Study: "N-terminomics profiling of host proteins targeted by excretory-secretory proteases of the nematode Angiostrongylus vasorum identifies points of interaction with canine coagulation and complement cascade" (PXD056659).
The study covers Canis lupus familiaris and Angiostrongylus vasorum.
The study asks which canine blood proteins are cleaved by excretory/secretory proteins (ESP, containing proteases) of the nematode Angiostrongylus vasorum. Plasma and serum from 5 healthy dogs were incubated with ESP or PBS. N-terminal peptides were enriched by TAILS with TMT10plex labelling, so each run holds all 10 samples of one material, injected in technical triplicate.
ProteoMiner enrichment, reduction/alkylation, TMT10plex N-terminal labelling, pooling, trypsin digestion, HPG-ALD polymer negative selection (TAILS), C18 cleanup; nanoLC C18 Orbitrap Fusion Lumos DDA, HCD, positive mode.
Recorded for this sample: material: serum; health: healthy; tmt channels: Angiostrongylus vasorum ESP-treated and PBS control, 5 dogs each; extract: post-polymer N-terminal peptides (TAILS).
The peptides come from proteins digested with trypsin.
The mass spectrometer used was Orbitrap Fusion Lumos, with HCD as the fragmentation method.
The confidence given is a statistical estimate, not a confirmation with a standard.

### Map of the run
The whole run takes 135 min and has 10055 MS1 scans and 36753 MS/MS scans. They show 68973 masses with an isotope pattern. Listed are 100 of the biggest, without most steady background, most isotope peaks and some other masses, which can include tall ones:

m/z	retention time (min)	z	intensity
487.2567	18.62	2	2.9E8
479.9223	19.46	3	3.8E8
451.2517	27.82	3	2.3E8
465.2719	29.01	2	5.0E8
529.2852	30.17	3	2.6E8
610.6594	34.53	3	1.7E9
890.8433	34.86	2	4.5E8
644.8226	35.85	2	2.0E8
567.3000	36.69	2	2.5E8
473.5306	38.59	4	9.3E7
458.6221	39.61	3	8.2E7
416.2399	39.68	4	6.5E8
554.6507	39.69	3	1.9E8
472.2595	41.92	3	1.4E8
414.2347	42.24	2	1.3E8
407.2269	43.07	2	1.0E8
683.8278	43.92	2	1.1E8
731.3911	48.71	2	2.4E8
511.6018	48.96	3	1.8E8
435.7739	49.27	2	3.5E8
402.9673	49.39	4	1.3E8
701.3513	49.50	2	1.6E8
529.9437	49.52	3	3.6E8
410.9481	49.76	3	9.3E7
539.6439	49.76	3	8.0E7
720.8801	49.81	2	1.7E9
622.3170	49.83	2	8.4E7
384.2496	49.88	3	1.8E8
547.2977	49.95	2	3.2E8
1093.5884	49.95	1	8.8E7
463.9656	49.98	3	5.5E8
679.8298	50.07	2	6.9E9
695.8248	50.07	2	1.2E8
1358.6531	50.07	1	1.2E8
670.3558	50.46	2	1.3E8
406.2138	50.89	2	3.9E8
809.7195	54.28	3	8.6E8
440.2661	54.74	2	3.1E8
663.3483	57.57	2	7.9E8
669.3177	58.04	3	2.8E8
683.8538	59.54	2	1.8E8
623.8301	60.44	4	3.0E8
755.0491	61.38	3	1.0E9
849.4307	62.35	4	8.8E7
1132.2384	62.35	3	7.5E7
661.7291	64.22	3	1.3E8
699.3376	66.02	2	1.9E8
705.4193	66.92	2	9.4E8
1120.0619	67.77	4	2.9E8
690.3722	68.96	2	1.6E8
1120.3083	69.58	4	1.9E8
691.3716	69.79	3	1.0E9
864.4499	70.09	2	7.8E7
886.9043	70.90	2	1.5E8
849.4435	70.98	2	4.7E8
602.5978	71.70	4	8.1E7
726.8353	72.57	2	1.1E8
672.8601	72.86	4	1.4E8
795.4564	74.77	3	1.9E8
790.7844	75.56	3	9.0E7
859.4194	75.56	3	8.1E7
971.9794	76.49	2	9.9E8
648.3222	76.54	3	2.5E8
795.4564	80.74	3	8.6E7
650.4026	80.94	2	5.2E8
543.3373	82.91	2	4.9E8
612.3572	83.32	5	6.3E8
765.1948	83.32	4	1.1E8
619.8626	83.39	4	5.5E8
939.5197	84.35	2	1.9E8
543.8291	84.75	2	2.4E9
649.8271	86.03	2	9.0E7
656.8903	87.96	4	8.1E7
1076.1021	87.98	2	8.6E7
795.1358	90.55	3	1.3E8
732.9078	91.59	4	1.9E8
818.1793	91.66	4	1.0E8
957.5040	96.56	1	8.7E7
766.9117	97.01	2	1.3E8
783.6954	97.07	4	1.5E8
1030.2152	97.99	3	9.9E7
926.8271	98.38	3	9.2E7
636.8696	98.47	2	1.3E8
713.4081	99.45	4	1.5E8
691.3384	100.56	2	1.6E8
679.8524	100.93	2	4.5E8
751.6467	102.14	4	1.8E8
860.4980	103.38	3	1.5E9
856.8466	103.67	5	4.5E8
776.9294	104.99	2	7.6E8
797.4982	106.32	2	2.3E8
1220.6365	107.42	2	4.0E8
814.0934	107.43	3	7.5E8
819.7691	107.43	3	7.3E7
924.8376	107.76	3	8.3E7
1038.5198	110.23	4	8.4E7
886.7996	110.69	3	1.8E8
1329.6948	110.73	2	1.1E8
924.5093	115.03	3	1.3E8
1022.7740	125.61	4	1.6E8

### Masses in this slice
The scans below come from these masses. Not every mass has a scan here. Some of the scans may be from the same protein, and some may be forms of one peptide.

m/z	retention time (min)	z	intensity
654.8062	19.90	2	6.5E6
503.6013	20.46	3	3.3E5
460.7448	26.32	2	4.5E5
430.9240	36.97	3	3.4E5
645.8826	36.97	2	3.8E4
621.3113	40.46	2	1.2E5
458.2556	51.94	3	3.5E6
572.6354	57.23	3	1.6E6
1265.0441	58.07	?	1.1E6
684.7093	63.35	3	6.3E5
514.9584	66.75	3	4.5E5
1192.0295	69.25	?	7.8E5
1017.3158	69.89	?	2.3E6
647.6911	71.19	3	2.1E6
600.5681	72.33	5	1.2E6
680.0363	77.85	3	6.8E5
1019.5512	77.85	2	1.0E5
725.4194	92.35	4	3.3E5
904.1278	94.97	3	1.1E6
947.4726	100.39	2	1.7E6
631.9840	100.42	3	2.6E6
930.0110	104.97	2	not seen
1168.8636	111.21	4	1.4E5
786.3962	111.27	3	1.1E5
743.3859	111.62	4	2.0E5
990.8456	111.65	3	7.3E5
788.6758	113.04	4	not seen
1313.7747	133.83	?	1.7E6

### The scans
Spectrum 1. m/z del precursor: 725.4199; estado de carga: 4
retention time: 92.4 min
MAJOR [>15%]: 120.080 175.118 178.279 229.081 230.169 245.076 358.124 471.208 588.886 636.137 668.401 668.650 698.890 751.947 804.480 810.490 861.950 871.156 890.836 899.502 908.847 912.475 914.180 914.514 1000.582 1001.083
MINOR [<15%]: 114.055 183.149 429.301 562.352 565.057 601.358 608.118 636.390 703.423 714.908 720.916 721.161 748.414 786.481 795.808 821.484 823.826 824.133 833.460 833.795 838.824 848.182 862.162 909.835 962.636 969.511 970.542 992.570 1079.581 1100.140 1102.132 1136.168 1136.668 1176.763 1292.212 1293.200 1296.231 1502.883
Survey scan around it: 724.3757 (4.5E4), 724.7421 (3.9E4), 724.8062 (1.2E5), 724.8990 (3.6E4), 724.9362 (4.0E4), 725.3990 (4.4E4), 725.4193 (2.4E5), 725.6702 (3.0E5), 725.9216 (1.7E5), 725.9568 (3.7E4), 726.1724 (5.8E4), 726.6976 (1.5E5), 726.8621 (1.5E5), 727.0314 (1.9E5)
What each peak is:
175.118,y1 +R
962.636,y6
1176.763,y8 +TI
588.886,y8 2+
703.423,y11 2+ +GGD
1502.883,y12 +P
751.947,y12 2+
1000.582,y17 2+
786.481,y18 3+ +K(tmt)
636.137,y20 4+ +IA
668.401,y21 4+ +E
114.055,b1 +(ac)-A
229.081,b2 +D
358.124,b3 +E
471.208,b4 +I
899.502,b6 +AK(tmt)
970.542,b7 +A
698.890,b11 2+
861.950,b15 2+
912.475,b16 2+ +T
833.460,b20 3+
871.156,b21 3+ +I
908.847,b22 3+ +I
821.484,y13-NH3 2+
720.916,precursor-H2O 4+
721.161,precursor-NH3 4+
245.076,DE internal
429.301,AK(tmt) internal
562.352,FGK(tmt) internal
120.080,F immonium
230.169,cleaved tag
636.390,y20 4+ isotope
833.795,b20 3+ isotope
1001.083,y17 2+ isotope
Ranking:
1) (ac)-ADEIAK(tmt)AQAARPGGDTIFGK(tmt)IIR (prob. 0.99)

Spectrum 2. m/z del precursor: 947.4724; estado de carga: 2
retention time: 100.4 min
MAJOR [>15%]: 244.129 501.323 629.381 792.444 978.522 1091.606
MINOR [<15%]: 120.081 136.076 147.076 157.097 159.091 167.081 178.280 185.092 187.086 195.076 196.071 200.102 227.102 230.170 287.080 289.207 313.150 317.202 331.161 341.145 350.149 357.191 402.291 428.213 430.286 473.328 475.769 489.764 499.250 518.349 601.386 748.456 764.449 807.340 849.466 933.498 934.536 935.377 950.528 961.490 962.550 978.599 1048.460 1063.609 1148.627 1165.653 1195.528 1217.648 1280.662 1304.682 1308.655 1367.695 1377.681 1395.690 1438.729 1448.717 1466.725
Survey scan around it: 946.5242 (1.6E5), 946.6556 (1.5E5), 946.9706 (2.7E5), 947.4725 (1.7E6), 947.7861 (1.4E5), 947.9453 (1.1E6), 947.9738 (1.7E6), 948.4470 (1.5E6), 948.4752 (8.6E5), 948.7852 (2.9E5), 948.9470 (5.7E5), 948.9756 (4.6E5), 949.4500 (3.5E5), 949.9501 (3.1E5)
What each peak is:
147.076,y1 +Q
244.129,y2 +P
331.161,y3 +S
428.213,y4 +P
499.250,y5 +A
317.202,b1 +(tmt)-S
430.286,b2 +I
501.323,b3 +A
629.381,b4 +Q
792.444,b5 +Y
978.522,b6 +W
1091.606,b7 +L
1148.627,b8 +G
1308.655,b9 +C(cam)
1395.690,b10 +S
1466.725,b11 +A
227.102,y2-NH3
313.150,y3-H2O
961.490,b6-NH3
1377.681,b10-H2O
1448.717,b11-H2O
289.207,a1
402.291,a2
473.328,a3
601.386,a4
764.449,a5
950.528,a6
1063.609,a7
1280.662,a9
1367.695,a10
1438.729,a11
157.097,PS-CO internal
167.081,PS-H2O internal
185.092,PS internal
200.102,AQ internal
350.149,YW internal
357.191,WLG internal
136.076,Y immonium
159.091,W immonium
230.170,cleaved tag
Ranking:
1) (tmt)-SIAQYWLGC(cam)SAPSPQ (prob. 0.99)

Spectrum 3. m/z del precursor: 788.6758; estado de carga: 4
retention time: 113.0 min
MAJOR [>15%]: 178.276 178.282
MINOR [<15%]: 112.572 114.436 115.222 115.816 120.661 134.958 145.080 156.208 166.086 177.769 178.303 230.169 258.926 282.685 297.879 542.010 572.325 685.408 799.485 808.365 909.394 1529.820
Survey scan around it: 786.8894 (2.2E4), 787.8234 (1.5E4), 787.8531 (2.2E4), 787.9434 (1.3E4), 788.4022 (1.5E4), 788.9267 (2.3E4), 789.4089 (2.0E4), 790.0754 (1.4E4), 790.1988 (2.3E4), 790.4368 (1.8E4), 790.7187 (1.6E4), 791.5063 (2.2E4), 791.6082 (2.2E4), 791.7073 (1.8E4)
What each peak is: -
Ranking: no confident match

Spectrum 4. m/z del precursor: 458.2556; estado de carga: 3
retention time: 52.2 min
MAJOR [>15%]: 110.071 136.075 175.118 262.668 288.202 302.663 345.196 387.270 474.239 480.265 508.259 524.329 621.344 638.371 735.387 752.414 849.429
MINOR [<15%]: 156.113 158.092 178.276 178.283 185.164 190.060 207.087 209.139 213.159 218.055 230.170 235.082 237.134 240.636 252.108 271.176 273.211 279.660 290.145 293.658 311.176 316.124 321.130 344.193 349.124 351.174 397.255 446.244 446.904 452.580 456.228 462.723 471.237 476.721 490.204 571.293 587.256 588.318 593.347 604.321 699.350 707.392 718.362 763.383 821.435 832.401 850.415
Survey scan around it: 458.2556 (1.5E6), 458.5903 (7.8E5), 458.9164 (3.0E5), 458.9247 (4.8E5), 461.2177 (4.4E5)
What each peak is:
175.118,y1 +R
288.202,y2 +L
387.270,y3 +V
524.329,y4 +H
262.668,y4 2+
638.371,y5 +N
752.414,y6 +N
345.196,b1 +(tmt)-D
508.259,b2 +Y
621.344,b3 +I
735.387,b4 +N
849.429,b5 +N
158.092,y1-NH3
271.176,y2-NH3
311.176,y5-NH3 2+
718.362,b4-NH3
832.401,b5-NH3
480.265,a2
593.347,a3
707.392,a4
821.435,a5
452.580,precursor-NH3 3+
185.164,VL-CO internal
209.139,HV-CO internal
213.159,VL internal
237.134,HV internal
252.108,NH internal
351.174,NHV internal
110.071,H immonium
136.075,Y immonium
230.170,cleaved tag
Ranking:
1) (tmt)-DYINNHVLR (prob. 0.99)

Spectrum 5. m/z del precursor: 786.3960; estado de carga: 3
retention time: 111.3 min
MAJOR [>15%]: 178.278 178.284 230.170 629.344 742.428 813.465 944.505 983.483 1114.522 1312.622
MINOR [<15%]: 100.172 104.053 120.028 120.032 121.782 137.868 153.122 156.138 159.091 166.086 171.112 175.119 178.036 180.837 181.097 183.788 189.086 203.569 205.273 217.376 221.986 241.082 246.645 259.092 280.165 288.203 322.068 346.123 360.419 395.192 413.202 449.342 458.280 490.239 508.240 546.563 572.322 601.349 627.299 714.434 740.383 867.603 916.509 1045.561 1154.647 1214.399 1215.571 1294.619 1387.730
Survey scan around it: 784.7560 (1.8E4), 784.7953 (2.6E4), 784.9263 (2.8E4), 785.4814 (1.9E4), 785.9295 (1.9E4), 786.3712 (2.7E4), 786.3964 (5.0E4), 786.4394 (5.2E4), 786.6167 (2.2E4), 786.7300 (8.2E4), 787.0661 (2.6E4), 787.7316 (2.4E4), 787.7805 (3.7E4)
What each peak is:
175.119,y1 +R
490.239,y3 +WE
627.299,y4 +H
740.383,y5 +L
983.483,y7 +GW
1114.522,y8 +M
1215.571,y9 +T
1312.622,y10 +P
458.280,b2 +(tmt)-LD
572.322,b3 +N
629.344,b4 +G
742.428,b5 +L
813.465,b6 +A
944.505,b7 +M
1045.561,b8 +T
1294.619,y10-H2O
601.349,a4
714.434,a5
916.509,a7
171.112,GL internal
104.053,M immonium
159.091,W immonium
230.170,cleaved tag
Ranking:
1) (tmt)-LDNGLAMTPTMGWLHWER (prob. 0.99)

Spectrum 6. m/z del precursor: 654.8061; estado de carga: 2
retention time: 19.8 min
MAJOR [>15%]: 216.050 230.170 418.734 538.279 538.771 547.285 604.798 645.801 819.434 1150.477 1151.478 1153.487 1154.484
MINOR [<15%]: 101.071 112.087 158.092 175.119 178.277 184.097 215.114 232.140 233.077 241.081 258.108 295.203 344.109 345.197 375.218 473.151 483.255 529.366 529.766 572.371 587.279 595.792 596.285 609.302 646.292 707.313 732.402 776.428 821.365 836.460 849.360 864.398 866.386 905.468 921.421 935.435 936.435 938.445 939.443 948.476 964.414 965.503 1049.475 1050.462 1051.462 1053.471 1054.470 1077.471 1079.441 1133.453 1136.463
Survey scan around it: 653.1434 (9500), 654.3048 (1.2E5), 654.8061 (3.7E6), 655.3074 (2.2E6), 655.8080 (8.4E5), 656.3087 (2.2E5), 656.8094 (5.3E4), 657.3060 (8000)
What each peak is:
175.119,y1 +R
232.140,y2 +G
707.313,y5 +SC(cam)K(succ)
964.414,y7 +QE
345.197,b1 +(tmt)-D
849.360,b5
1077.471,b6 +K(succ)
158.092,y1-NH3
215.114,y2-NH3
821.365,a5
1049.475,a6
645.801,precursor-H2O 2+
646.292,precursor-NH3 2+
101.071,Q immonium
112.087,R-NH3 immonium
230.170,cleaved tag
Ranking:
1) (tmt)-DQESC(cam)K(succ)GR (prob. 0.40)

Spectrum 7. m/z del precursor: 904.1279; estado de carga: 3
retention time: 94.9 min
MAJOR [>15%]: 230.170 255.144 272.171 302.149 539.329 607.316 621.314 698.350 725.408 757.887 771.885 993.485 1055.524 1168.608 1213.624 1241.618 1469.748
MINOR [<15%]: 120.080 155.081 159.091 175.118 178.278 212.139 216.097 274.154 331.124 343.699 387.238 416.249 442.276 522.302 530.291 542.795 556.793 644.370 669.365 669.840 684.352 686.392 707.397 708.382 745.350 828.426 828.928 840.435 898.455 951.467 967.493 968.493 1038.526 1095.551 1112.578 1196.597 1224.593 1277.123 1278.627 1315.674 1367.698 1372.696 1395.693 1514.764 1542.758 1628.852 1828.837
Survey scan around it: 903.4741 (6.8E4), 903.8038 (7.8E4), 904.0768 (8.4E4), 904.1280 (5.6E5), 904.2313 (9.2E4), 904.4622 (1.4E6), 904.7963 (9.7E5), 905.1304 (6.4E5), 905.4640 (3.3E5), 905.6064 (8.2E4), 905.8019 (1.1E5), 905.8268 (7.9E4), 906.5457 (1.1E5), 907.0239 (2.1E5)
What each peak is:
175.118,y1 +R
272.171,y2 +P
442.276,y4 +GL
539.329,y5 +P
725.408,y6 +W
840.435,y7 +D
968.493,y8 +Q
1055.524,y9 +S
1168.608,y10 +I
1315.674,y11 +F
1372.696,y12 +G
1469.748,y13 +P
416.249,b1 +(tmt)-W
530.291,b2 +N
686.392,b3 +R
343.699,b3 2+
1112.578,b9
556.793,b9 2+
1241.618,b10 +E
621.314,b10 2+
669.840,b11 2+ +P
1395.693,b12 +G
698.350,b12 2+
1542.758,b13 +F
771.885,b13 2+
828.426,b14 2+ +I
993.485,b17 2+ +SQD
255.144,y2-NH3
522.302,y5-NH3
708.382,y6-NH3
951.467,y8-NH3
669.365,b3-NH3
967.493,b7-NH3
1038.526,b8-NH3
1095.551,b9-NH3
1224.593,b10-NH3
1213.624,a10
1367.698,a12
1514.764,a13
898.455,precursor-NH3 3+
155.081,PG internal
216.097,SQ internal
302.149,PGF internal
331.124,SQD internal
120.080,F immonium
159.091,W immonium
230.170,cleaved tag
828.928,b14 2+ isotope
Ranking:
1) (tmt)-WNRPSGGAGEPGFISQDWPGLPR (prob. 0.99)

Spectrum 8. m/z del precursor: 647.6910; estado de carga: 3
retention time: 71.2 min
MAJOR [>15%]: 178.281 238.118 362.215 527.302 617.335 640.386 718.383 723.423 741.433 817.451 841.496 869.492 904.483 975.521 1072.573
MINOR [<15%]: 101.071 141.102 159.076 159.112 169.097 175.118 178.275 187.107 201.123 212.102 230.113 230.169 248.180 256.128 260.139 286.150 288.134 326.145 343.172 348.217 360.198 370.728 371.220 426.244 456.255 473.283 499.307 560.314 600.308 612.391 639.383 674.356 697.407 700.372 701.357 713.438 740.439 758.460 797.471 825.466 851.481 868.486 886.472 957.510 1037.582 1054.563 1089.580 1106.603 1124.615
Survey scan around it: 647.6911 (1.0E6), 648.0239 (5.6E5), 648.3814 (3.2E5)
What each peak is: -
Ranking: unidentified

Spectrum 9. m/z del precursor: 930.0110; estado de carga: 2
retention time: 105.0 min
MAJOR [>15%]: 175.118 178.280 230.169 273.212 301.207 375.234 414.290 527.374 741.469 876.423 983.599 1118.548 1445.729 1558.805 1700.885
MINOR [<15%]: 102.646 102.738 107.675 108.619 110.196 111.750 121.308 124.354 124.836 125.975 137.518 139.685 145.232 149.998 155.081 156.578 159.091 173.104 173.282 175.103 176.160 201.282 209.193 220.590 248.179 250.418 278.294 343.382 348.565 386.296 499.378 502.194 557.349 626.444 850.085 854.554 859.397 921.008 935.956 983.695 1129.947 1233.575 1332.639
What each peak is:
175.118,y1 +R
375.234,y3 +SI
876.423,y8
1118.548,y10 +LE
1233.575,y11 +D
1332.639,y12 +V
1445.729,y13 +L
1558.805,y14 +L
301.207,b1 +(tmt)-A
414.290,b2 +L
527.374,b3 +L
626.444,b4 +V
741.469,b5 +D
854.554,b6 +L
983.599,b7 +E
859.397,y8-NH3
273.212,a1
386.296,a2
499.378,a3
921.008,precursor-H2O 2+
155.081,PG internal
502.194,PGTMD internal
230.169,cleaved tag
Ranking:
1) (tmt)-ALLVDLEPGTMDSIR (prob. 0.99)

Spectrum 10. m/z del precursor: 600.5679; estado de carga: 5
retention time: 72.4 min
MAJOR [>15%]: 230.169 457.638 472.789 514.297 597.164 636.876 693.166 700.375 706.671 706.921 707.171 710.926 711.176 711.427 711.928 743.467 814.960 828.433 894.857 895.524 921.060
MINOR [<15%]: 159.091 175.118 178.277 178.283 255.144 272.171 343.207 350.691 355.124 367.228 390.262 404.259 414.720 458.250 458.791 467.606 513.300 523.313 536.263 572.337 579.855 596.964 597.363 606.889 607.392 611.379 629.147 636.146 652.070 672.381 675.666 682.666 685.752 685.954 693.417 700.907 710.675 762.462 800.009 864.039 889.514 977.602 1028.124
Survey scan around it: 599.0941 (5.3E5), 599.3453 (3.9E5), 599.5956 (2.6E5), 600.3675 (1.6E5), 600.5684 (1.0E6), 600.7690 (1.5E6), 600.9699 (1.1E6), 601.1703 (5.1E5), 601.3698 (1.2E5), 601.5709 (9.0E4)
What each peak is:
175.118,y1 +R
272.171,y2 +P
458.250,y3 +W
685.954,y7 2+
457.638,y7 3+
743.467,y8 2+ +D
800.009,y9 2+ +I
864.039,y10 2+ +Q
921.060,y11 2+ +N
977.602,y12 2+ +L
652.070,y12 3+
1028.124,y13 2+ +T
685.752,y13 3+
404.259,b3 2+ +(tmt)-GYK(tmt)
472.789,b4 2+ +H
523.313,b5 2+ +T
579.855,b6 2+ +L
636.876,b7 2+ +N
700.907,b8 2+ +Q
467.606,b8 3+
814.960,b10 2+ +ID
255.144,y2-NH3
596.964,precursor-H2O 5+
597.164,precursor-NH3 5+
159.091,W immonium
230.169,cleaved tag
597.363,precursor-NH3 5+ isotope
Ranking:
1) (tmt)-GYK(tmt)HTLNQIDK(tmt)VK(tmt)VWPR (prob. 0.99)

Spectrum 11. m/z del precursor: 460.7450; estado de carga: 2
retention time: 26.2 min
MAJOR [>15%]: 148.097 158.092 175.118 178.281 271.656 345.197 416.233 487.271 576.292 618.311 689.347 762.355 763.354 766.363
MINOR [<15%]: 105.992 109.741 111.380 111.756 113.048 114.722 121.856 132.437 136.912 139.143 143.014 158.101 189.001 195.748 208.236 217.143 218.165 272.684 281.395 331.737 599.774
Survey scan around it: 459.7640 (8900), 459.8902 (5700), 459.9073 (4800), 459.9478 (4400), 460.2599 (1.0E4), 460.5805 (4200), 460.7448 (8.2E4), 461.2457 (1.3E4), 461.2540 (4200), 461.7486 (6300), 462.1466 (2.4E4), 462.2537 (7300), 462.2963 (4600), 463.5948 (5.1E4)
What each peak is:
175.118,y1 +R
576.292,y6
345.197,b1 +(tmt)-D
416.233,b2 +A
487.271,b3 +A
618.311,b4 +M
689.347,b5 +A
158.092,y1-NH3
Ranking:
1) (tmt)-DAAMAGR (prob. 0.99)

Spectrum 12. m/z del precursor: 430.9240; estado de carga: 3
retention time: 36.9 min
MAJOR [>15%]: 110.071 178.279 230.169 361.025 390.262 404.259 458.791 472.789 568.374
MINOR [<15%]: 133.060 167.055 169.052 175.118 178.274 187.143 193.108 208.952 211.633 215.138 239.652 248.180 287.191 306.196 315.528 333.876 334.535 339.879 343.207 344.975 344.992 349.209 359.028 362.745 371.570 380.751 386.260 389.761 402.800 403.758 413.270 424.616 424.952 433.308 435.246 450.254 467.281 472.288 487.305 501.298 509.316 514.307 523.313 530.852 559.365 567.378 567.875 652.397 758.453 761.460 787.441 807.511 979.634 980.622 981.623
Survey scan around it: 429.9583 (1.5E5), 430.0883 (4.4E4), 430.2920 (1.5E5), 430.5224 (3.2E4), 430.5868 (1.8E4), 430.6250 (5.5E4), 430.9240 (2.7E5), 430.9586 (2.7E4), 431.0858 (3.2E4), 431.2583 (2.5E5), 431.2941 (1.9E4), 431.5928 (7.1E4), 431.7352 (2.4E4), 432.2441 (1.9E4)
Relative to scan 10, this peptide measures about 1708.05 Da lighter. The peaks in common include that scan's b3 2+, b4 2+ and b5 2+.
What each peak is:
133.060,y1 +N
287.191,b1 +(tmt)-G
450.254,b2 +Y
807.511,b3 +K(tmt)
404.259,b3 2+
472.789,b4 2+ +H
523.313,b5 2+ +T
514.307,b5-H2O 2+
110.071,H immonium
230.169,cleaved tag
Ranking:
1) (tmt)-GYK(tmt)HTLN (prob. 0.95)

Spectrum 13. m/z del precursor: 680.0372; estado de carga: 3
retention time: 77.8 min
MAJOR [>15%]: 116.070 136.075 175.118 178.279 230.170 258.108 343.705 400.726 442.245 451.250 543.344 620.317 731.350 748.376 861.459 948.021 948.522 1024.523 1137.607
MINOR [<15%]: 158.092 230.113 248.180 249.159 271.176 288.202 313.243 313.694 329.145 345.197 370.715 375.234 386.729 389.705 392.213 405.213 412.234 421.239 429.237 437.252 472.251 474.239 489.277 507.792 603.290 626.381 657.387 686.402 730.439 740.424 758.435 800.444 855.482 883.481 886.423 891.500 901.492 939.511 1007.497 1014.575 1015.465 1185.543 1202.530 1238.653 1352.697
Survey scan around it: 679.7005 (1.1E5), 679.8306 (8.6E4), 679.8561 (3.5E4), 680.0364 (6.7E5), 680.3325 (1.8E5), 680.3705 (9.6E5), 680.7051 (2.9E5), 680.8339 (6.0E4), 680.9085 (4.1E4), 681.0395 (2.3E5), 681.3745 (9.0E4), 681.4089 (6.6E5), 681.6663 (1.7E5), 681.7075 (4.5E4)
What each peak is:
175.118,y1 +R
288.202,y2 +L
375.234,y3 +S
489.277,y4 +N
620.317,y5 +M
748.376,y6 +Q
861.459,y7 +L
1024.523,y8 +Y
1137.607,y9 +L
1238.653,y10 +T
1352.697,y11 +N
855.482,y12 2+ +K(tmt)
329.145,b3 +DNV
686.402,b4 +K(tmt)
343.705,b4 2+
800.444,b5 +N
400.726,b5 2+
901.492,b6 +T
451.250,b6 2+
1014.575,b7 +L
507.792,b7 2+
158.092,y1-NH3
271.176,y2-NH3
472.251,y4-NH3
603.290,y5-NH3
731.350,y6-NH3
1007.497,y8-NH3
392.213,b5-NH3 2+
883.481,b6-H2O
442.245,b6-H2O 2+
405.213,YLQ internal
136.075,Y immonium
230.170,cleaved tag
Ranking:
1) DNVK(tmt)NTLYLQMNSLR (prob. 0.99)

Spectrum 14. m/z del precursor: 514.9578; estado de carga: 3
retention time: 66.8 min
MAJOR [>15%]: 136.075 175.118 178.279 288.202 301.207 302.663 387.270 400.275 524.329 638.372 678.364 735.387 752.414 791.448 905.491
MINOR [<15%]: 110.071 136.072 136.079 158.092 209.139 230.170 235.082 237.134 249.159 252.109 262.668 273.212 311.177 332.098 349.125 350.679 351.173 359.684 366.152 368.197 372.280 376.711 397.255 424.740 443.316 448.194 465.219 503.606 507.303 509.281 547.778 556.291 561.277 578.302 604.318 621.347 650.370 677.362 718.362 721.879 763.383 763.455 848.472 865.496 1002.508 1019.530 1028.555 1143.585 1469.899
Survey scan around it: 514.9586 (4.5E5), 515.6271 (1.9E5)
Against scan 4, the neutral mass is about 170.11 Da heavier. Shared peaks include scan 4's y1, y2, y3, y4, y4 2+, y5 and y6. Moved by the same mass: scan 4's b2 to 678.364 (b4 here), b3 to 791.448 (b5 here), b4 to 905.491 (b6 here), b5 to 1019.530 (b7 here).
What each peak is:
175.118,y1 +R
288.202,y2 +L
387.270,y3 +V
524.329,y4 +H
262.668,y4 2+
638.372,y5 +N
752.414,y6 +N
376.711,y6 2+
865.496,y7 +I
1028.555,y8 +Y
1143.585,y9 +D
301.207,b1 +(tmt)-A
400.275,b2 +V
678.364,b4 +DY
791.448,b5 +I
905.491,b6 +N
1019.530,b7 +N
158.092,y1-NH3
507.303,y4-NH3
621.347,y5-NH3
311.177,y5-NH3 2+
735.387,y6-NH3
368.197,y6-NH3 2+
848.472,y7-NH3
424.740,y7-NH3 2+
1002.508,b7-NH3
273.212,a1
372.280,a2
650.370,a4
763.455,a5
509.281,precursor-NH3 3+
209.139,HV-CO internal
237.134,HV internal
252.109,NH internal
366.152,NNH internal
465.219,NNHV internal
110.071,H immonium
136.075,Y immonium
230.170,cleaved tag
Ranking:
1) (tmt)-AVDYINNHVLR (prob. 0.99)

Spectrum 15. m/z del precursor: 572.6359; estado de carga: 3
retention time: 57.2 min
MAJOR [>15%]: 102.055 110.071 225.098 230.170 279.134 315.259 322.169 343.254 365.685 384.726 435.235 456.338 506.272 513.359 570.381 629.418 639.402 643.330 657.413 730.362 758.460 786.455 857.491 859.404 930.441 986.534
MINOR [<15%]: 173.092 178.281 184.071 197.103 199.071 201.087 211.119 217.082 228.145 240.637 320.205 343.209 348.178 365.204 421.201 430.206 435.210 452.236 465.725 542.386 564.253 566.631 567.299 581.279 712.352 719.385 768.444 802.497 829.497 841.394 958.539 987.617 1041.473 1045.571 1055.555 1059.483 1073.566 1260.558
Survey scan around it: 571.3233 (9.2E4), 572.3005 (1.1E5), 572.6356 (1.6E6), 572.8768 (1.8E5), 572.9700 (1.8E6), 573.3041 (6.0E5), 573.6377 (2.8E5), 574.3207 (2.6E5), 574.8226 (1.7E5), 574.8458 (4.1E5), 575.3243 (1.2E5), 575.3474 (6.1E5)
What each peak is:
279.134,y2 +PY
435.235,y3 +R
506.272,y4 +A
643.330,y5 +H
322.169,y5 2+
730.362,y6 +S
365.685,y6 2+
859.404,y7 +E
430.206,y7 2+
930.441,y8 +A
465.725,y8 2+
1059.483,y9 +E
1260.558,y12 +GGS
343.254,b1 +(tmt)-I
456.338,b2 +L
513.359,b3 +G
570.381,b4 +G
657.413,b5 +S
786.455,b6 +E
857.491,b7 +A
986.534,b8 +E
1073.566,b9 +S
719.385,b12 2+ +HAR
712.352,y6-H2O
841.394,y7-H2O
421.201,y7-H2O 2+
1041.473,y9-H2O
639.402,b5-H2O
768.444,b6-H2O
1055.555,b9-H2O
315.259,a1
542.386,a4
629.418,a5
758.460,a6
829.497,a7
958.539,a8
1045.571,a9
566.631,precursor-H2O 3+
173.092,EA-CO internal
197.103,SH-CO internal
199.071,SE-H2O internal
201.087,EA internal
217.082,SE internal
225.098,SH internal
228.145,AR internal
365.204,HAR internal
452.236,SHAR internal
102.055,E immonium
110.071,H immonium
230.170,cleaved tag
Ranking:
1) (tmt)-ILGGSEAESHARPY (prob. 0.99)

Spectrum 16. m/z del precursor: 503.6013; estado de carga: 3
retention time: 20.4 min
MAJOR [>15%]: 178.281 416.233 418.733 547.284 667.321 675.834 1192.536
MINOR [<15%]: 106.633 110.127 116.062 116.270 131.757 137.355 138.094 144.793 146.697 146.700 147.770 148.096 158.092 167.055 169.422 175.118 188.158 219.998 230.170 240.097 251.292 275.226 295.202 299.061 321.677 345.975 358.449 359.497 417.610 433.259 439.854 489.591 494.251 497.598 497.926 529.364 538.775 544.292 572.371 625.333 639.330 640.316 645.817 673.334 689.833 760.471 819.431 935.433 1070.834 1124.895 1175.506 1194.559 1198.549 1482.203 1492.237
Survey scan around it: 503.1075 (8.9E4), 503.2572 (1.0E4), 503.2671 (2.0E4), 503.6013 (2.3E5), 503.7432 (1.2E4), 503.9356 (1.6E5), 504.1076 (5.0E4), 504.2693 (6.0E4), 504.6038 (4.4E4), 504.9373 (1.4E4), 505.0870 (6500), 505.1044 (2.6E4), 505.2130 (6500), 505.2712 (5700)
What each peak is:
175.118,y1 +R
295.202,y3 2+ +K(tmt)G
418.733,y5 2+ +SC(cam)
547.284,y7 2+ +QE
416.233,b2 +(tmt)-AD
544.292,b3 +Q
673.334,b4 +E
639.330,b7 2+ +SC(cam)K(tmt)
158.092,y1-NH3
572.371,y3-NH3
819.431,y5-NH3
538.775,y7-NH3 2+
497.598,precursor-H2O 3+
497.926,precursor-NH3 3+
230.170,cleaved tag
Ranking:
1) (tmt)-ADQESC(cam)K(tmt)GR (prob. 0.99)

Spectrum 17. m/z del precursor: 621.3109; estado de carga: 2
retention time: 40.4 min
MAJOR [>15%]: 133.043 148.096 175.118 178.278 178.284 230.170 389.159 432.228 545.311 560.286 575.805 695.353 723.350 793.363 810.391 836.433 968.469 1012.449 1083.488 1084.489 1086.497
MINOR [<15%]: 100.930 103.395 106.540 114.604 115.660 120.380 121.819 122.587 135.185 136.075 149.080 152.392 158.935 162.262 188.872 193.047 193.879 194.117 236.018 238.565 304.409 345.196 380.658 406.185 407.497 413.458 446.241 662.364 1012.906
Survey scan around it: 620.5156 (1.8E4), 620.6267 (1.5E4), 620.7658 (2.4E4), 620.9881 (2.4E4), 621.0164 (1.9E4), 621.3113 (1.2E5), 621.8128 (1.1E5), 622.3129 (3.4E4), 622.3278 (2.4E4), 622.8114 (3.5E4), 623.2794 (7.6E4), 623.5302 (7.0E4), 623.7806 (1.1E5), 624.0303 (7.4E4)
What each peak is:
175.118,y1 +R
406.185,y3 +C(cam)A
810.391,y6 +QYI
432.228,b2 +(tmt)-SD
560.286,b3 +Q
723.350,b4 +Y
836.433,b5 +I
389.159,y3-NH3
793.363,y6-NH3
695.353,a4
133.043,C(cam) immonium
136.075,Y immonium
230.170,cleaved tag
Ranking:
1) (tmt)-SDQYIC(cam)AR (prob. 0.95)

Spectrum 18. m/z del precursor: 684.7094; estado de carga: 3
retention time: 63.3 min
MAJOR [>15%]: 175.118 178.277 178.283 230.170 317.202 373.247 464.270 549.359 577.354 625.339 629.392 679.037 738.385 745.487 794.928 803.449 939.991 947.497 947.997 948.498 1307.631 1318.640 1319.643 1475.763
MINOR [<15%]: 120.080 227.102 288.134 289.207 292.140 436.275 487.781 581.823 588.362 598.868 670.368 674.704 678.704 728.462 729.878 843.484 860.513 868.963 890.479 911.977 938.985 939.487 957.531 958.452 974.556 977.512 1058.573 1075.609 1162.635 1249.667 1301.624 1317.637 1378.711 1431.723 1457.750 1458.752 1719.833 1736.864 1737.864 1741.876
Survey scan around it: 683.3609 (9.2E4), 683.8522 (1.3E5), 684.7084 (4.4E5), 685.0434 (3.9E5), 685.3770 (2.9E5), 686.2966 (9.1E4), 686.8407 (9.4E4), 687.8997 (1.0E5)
What each peak is:
175.118,y1 +R
745.487,y4 +VNK(tmt)
373.247,y4 2+
860.513,y5 +D
974.556,y6 +N
487.781,y6 2+
1075.609,y7 +T
1162.635,y8 +S
581.823,y8 2+
1249.667,y9 +S
625.339,y9 2+
1378.711,y10 +E
1475.763,y11 +P
738.385,y11 2+
794.928,y12 2+ +L
317.202,b1 +(tmt)-S
464.270,b2 +F
577.354,b3 +L
803.449,b5 +PE
890.479,b6 +S
977.512,b7 +S
1307.631,b10 +TND
629.392,y3-NH3
728.462,y4-NH3
843.484,y5-NH3
957.531,y6-NH3
1058.573,y7-NH3
1457.750,y11-H2O
729.878,y11-NH3 2+
289.207,a1
436.275,a2
549.359,a3
678.704,precursor-H2O 3+
679.037,precursor-NH3 3+
227.102,PE internal
120.080,F immonium
230.170,cleaved tag
1458.752,y11-H2O isotope
Ranking:
1) (tmt)-SFLPESSTNDVNK(tmt)R (prob. 0.99)

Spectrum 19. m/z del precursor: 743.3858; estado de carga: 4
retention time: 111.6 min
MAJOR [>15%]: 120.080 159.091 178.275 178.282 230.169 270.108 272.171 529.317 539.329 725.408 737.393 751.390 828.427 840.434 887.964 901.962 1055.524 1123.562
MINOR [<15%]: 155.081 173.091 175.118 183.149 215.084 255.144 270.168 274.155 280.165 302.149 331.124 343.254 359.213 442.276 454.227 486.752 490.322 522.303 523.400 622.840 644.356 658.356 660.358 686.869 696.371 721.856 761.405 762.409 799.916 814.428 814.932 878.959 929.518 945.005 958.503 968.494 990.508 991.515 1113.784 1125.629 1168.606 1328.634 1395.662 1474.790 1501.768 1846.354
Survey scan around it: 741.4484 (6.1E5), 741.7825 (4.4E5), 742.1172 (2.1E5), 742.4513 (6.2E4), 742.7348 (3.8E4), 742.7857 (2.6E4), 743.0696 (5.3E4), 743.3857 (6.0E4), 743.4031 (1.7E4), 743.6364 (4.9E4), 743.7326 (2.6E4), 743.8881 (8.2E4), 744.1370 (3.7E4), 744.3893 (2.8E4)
Compared with scan 7, this peptide measures about 260.15 Da heavier. The peaks in common include that scan's y2, y4, y5, y6, y7, y8, y9 and y10. Moved by the same mass, divided by the ion's charge: that scan's b9 2+ to 686.869 (b11 2+ here), b10 to 1501.768 (b12 here), b10 2+ to 751.390 (b12 2+ here), b11 2+ to 799.916 (b13 2+ here), b12 2+ to 828.427 (b14 2+ here).
What each peak is:
175.118,y1 +R
272.171,y2 +P
442.276,y4 +GL
539.329,y5 +P
270.168,y5 2+
725.408,y6 +W
840.434,y7 +D
968.494,y8 +Q
1055.524,y9 +S
1168.606,y10 +I
343.254,b1 +(tmt)-L
490.322,b2 +F
522.303,b6 2+
622.840,b9 2+ +SGG
658.356,b10 2+ +A
686.869,b11 2+ +G
1501.768,b12 +E
751.390,b12 2+
799.916,b13 2+ +P
828.427,b14 2+ +G
901.962,b15 2+ +F
958.503,b16 2+ +I
1123.562,b19 2+ +SQD
255.144,y2-NH3
929.518,b5-NH3
155.081,PG internal
302.149,PGF internal
331.124,SQD internal
120.080,F immonium
159.091,W immonium
230.169,cleaved tag
Ranking:
1) (tmt)-LFWNRPSGGAGEPGFISQDWPGLPR (prob. 0.99)

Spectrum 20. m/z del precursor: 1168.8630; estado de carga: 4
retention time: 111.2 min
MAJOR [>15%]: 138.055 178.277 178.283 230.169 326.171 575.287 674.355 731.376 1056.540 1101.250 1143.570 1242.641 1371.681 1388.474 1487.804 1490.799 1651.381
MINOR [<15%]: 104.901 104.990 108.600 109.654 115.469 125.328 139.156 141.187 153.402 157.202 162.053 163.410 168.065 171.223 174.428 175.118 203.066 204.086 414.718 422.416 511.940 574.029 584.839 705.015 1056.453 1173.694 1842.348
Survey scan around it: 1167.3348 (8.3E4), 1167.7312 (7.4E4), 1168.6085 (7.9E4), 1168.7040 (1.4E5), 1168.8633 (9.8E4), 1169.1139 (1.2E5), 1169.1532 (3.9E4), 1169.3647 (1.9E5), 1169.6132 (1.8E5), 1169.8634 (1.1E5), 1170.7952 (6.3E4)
What each peak is:
175.118,y1 +R
1490.799,y11
1487.804,y22 2+
1651.381,y25 2+ +PTE
1101.250,y25 3+
575.287,b3 +(tmt)-SEE
674.355,b4 +V
731.376,b5 +G
1056.540,b8 +PLD
1143.570,b9 +S
1242.641,b10 +V
1371.681,b11 +E
203.066,DS internal
326.171,PLD internal
230.169,cleaved tag
Ranking:
1) (tmt)-SEEVGPLDSVEPTEEEENQVIK(tmt)LTAPVEIGMK(tmt)MNSR (prob. 0.90)

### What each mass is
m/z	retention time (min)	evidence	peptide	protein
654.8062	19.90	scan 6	(tmt)-DQESC(cam)K(succ)GR (only a guess)	VTN, if the peptide is right
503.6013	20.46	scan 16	(tmt)-ADQESC(cam)K(tmt)GR	VTN
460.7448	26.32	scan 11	(tmt)-DAAMAGR	VTN
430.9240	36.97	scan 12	(tmt)-GYK(tmt)HTLN	AHSG
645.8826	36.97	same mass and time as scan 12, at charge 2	(tmt)-GYK(tmt)HTLN	AHSG
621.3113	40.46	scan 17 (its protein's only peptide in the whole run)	(tmt)-SDQYIC(cam)AR	DEFB1 (rests on one peptide)
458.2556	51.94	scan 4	(tmt)-DYINNHVLR	AHSG
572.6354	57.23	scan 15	(tmt)-ILGGSEAESHARPY	CFD
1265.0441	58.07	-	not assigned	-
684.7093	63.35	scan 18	(tmt)-SFLPESSTNDVNK(tmt)R	KLKB1
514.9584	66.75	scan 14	(tmt)-AVDYINNHVLR	AHSG
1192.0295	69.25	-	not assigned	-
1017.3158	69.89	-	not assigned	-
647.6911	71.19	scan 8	not assigned	-
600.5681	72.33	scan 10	(tmt)-GYK(tmt)HTLNQIDK(tmt)VK(tmt)VWPR	AHSG
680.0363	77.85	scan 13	DNVK(tmt)NTLYLQMNSLR	Ig-like domain-containing protein (A0A8C0S706)
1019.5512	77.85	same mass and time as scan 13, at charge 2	DNVK(tmt)NTLYLQMNSLR	Ig-like domain-containing protein (A0A8C0S706)
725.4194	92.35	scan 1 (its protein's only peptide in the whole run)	(ac)-ADEIAK(tmt)AQAARPGGDTIFGK(tmt)IIR	HIT domain-containing protein (A0A8C0S6Q6) (rests on one peptide)
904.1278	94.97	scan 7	(tmt)-WNRPSGGAGEPGFISQDWPGLPR	VTN
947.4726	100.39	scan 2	(tmt)-SIAQYWLGC(cam)SAPSPQ	VTN
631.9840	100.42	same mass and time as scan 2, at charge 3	(tmt)-SIAQYWLGC(cam)SAPSPQ	VTN
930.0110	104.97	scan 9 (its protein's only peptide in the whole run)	(tmt)-ALLVDLEPGTMDSIR	TUBB1 (rests on one peptide)
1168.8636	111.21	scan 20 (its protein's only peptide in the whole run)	(tmt)-SEEVGPLDSVEPTEEEENQVIK(tmt)LTAPVEIGMK(tmt)MNSR	Promotilin (A0A8C0RCH9) (rests on one peptide)
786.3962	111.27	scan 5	(tmt)-LDNGLAMTPTMGWLHWER	GLA
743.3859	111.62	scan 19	(tmt)-LFWNRPSGGAGEPGFISQDWPGLPR	VTN
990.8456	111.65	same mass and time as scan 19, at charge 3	(tmt)-LFWNRPSGGAGEPGFISQDWPGLPR	VTN
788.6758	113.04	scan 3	not assigned	-
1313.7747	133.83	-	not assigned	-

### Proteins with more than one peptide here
- Scans 2, 7, 11, 16 and 19: 5 peptides of Vitronectin (VTN, A0A8C0T6T8, Canis lupus). These scans cover residues 19-27, 313-337, 340-346 and 456-470 of its 470 residues. Scan 6 may belong here too.
- Scans 4, 10, 12 and 14: 4 peptides of Alpha-2-HS-glycoprotein (AHSG, A0A8C0P2U0, Canis lupus). These scans cover residues 44-71 of its 365 residues.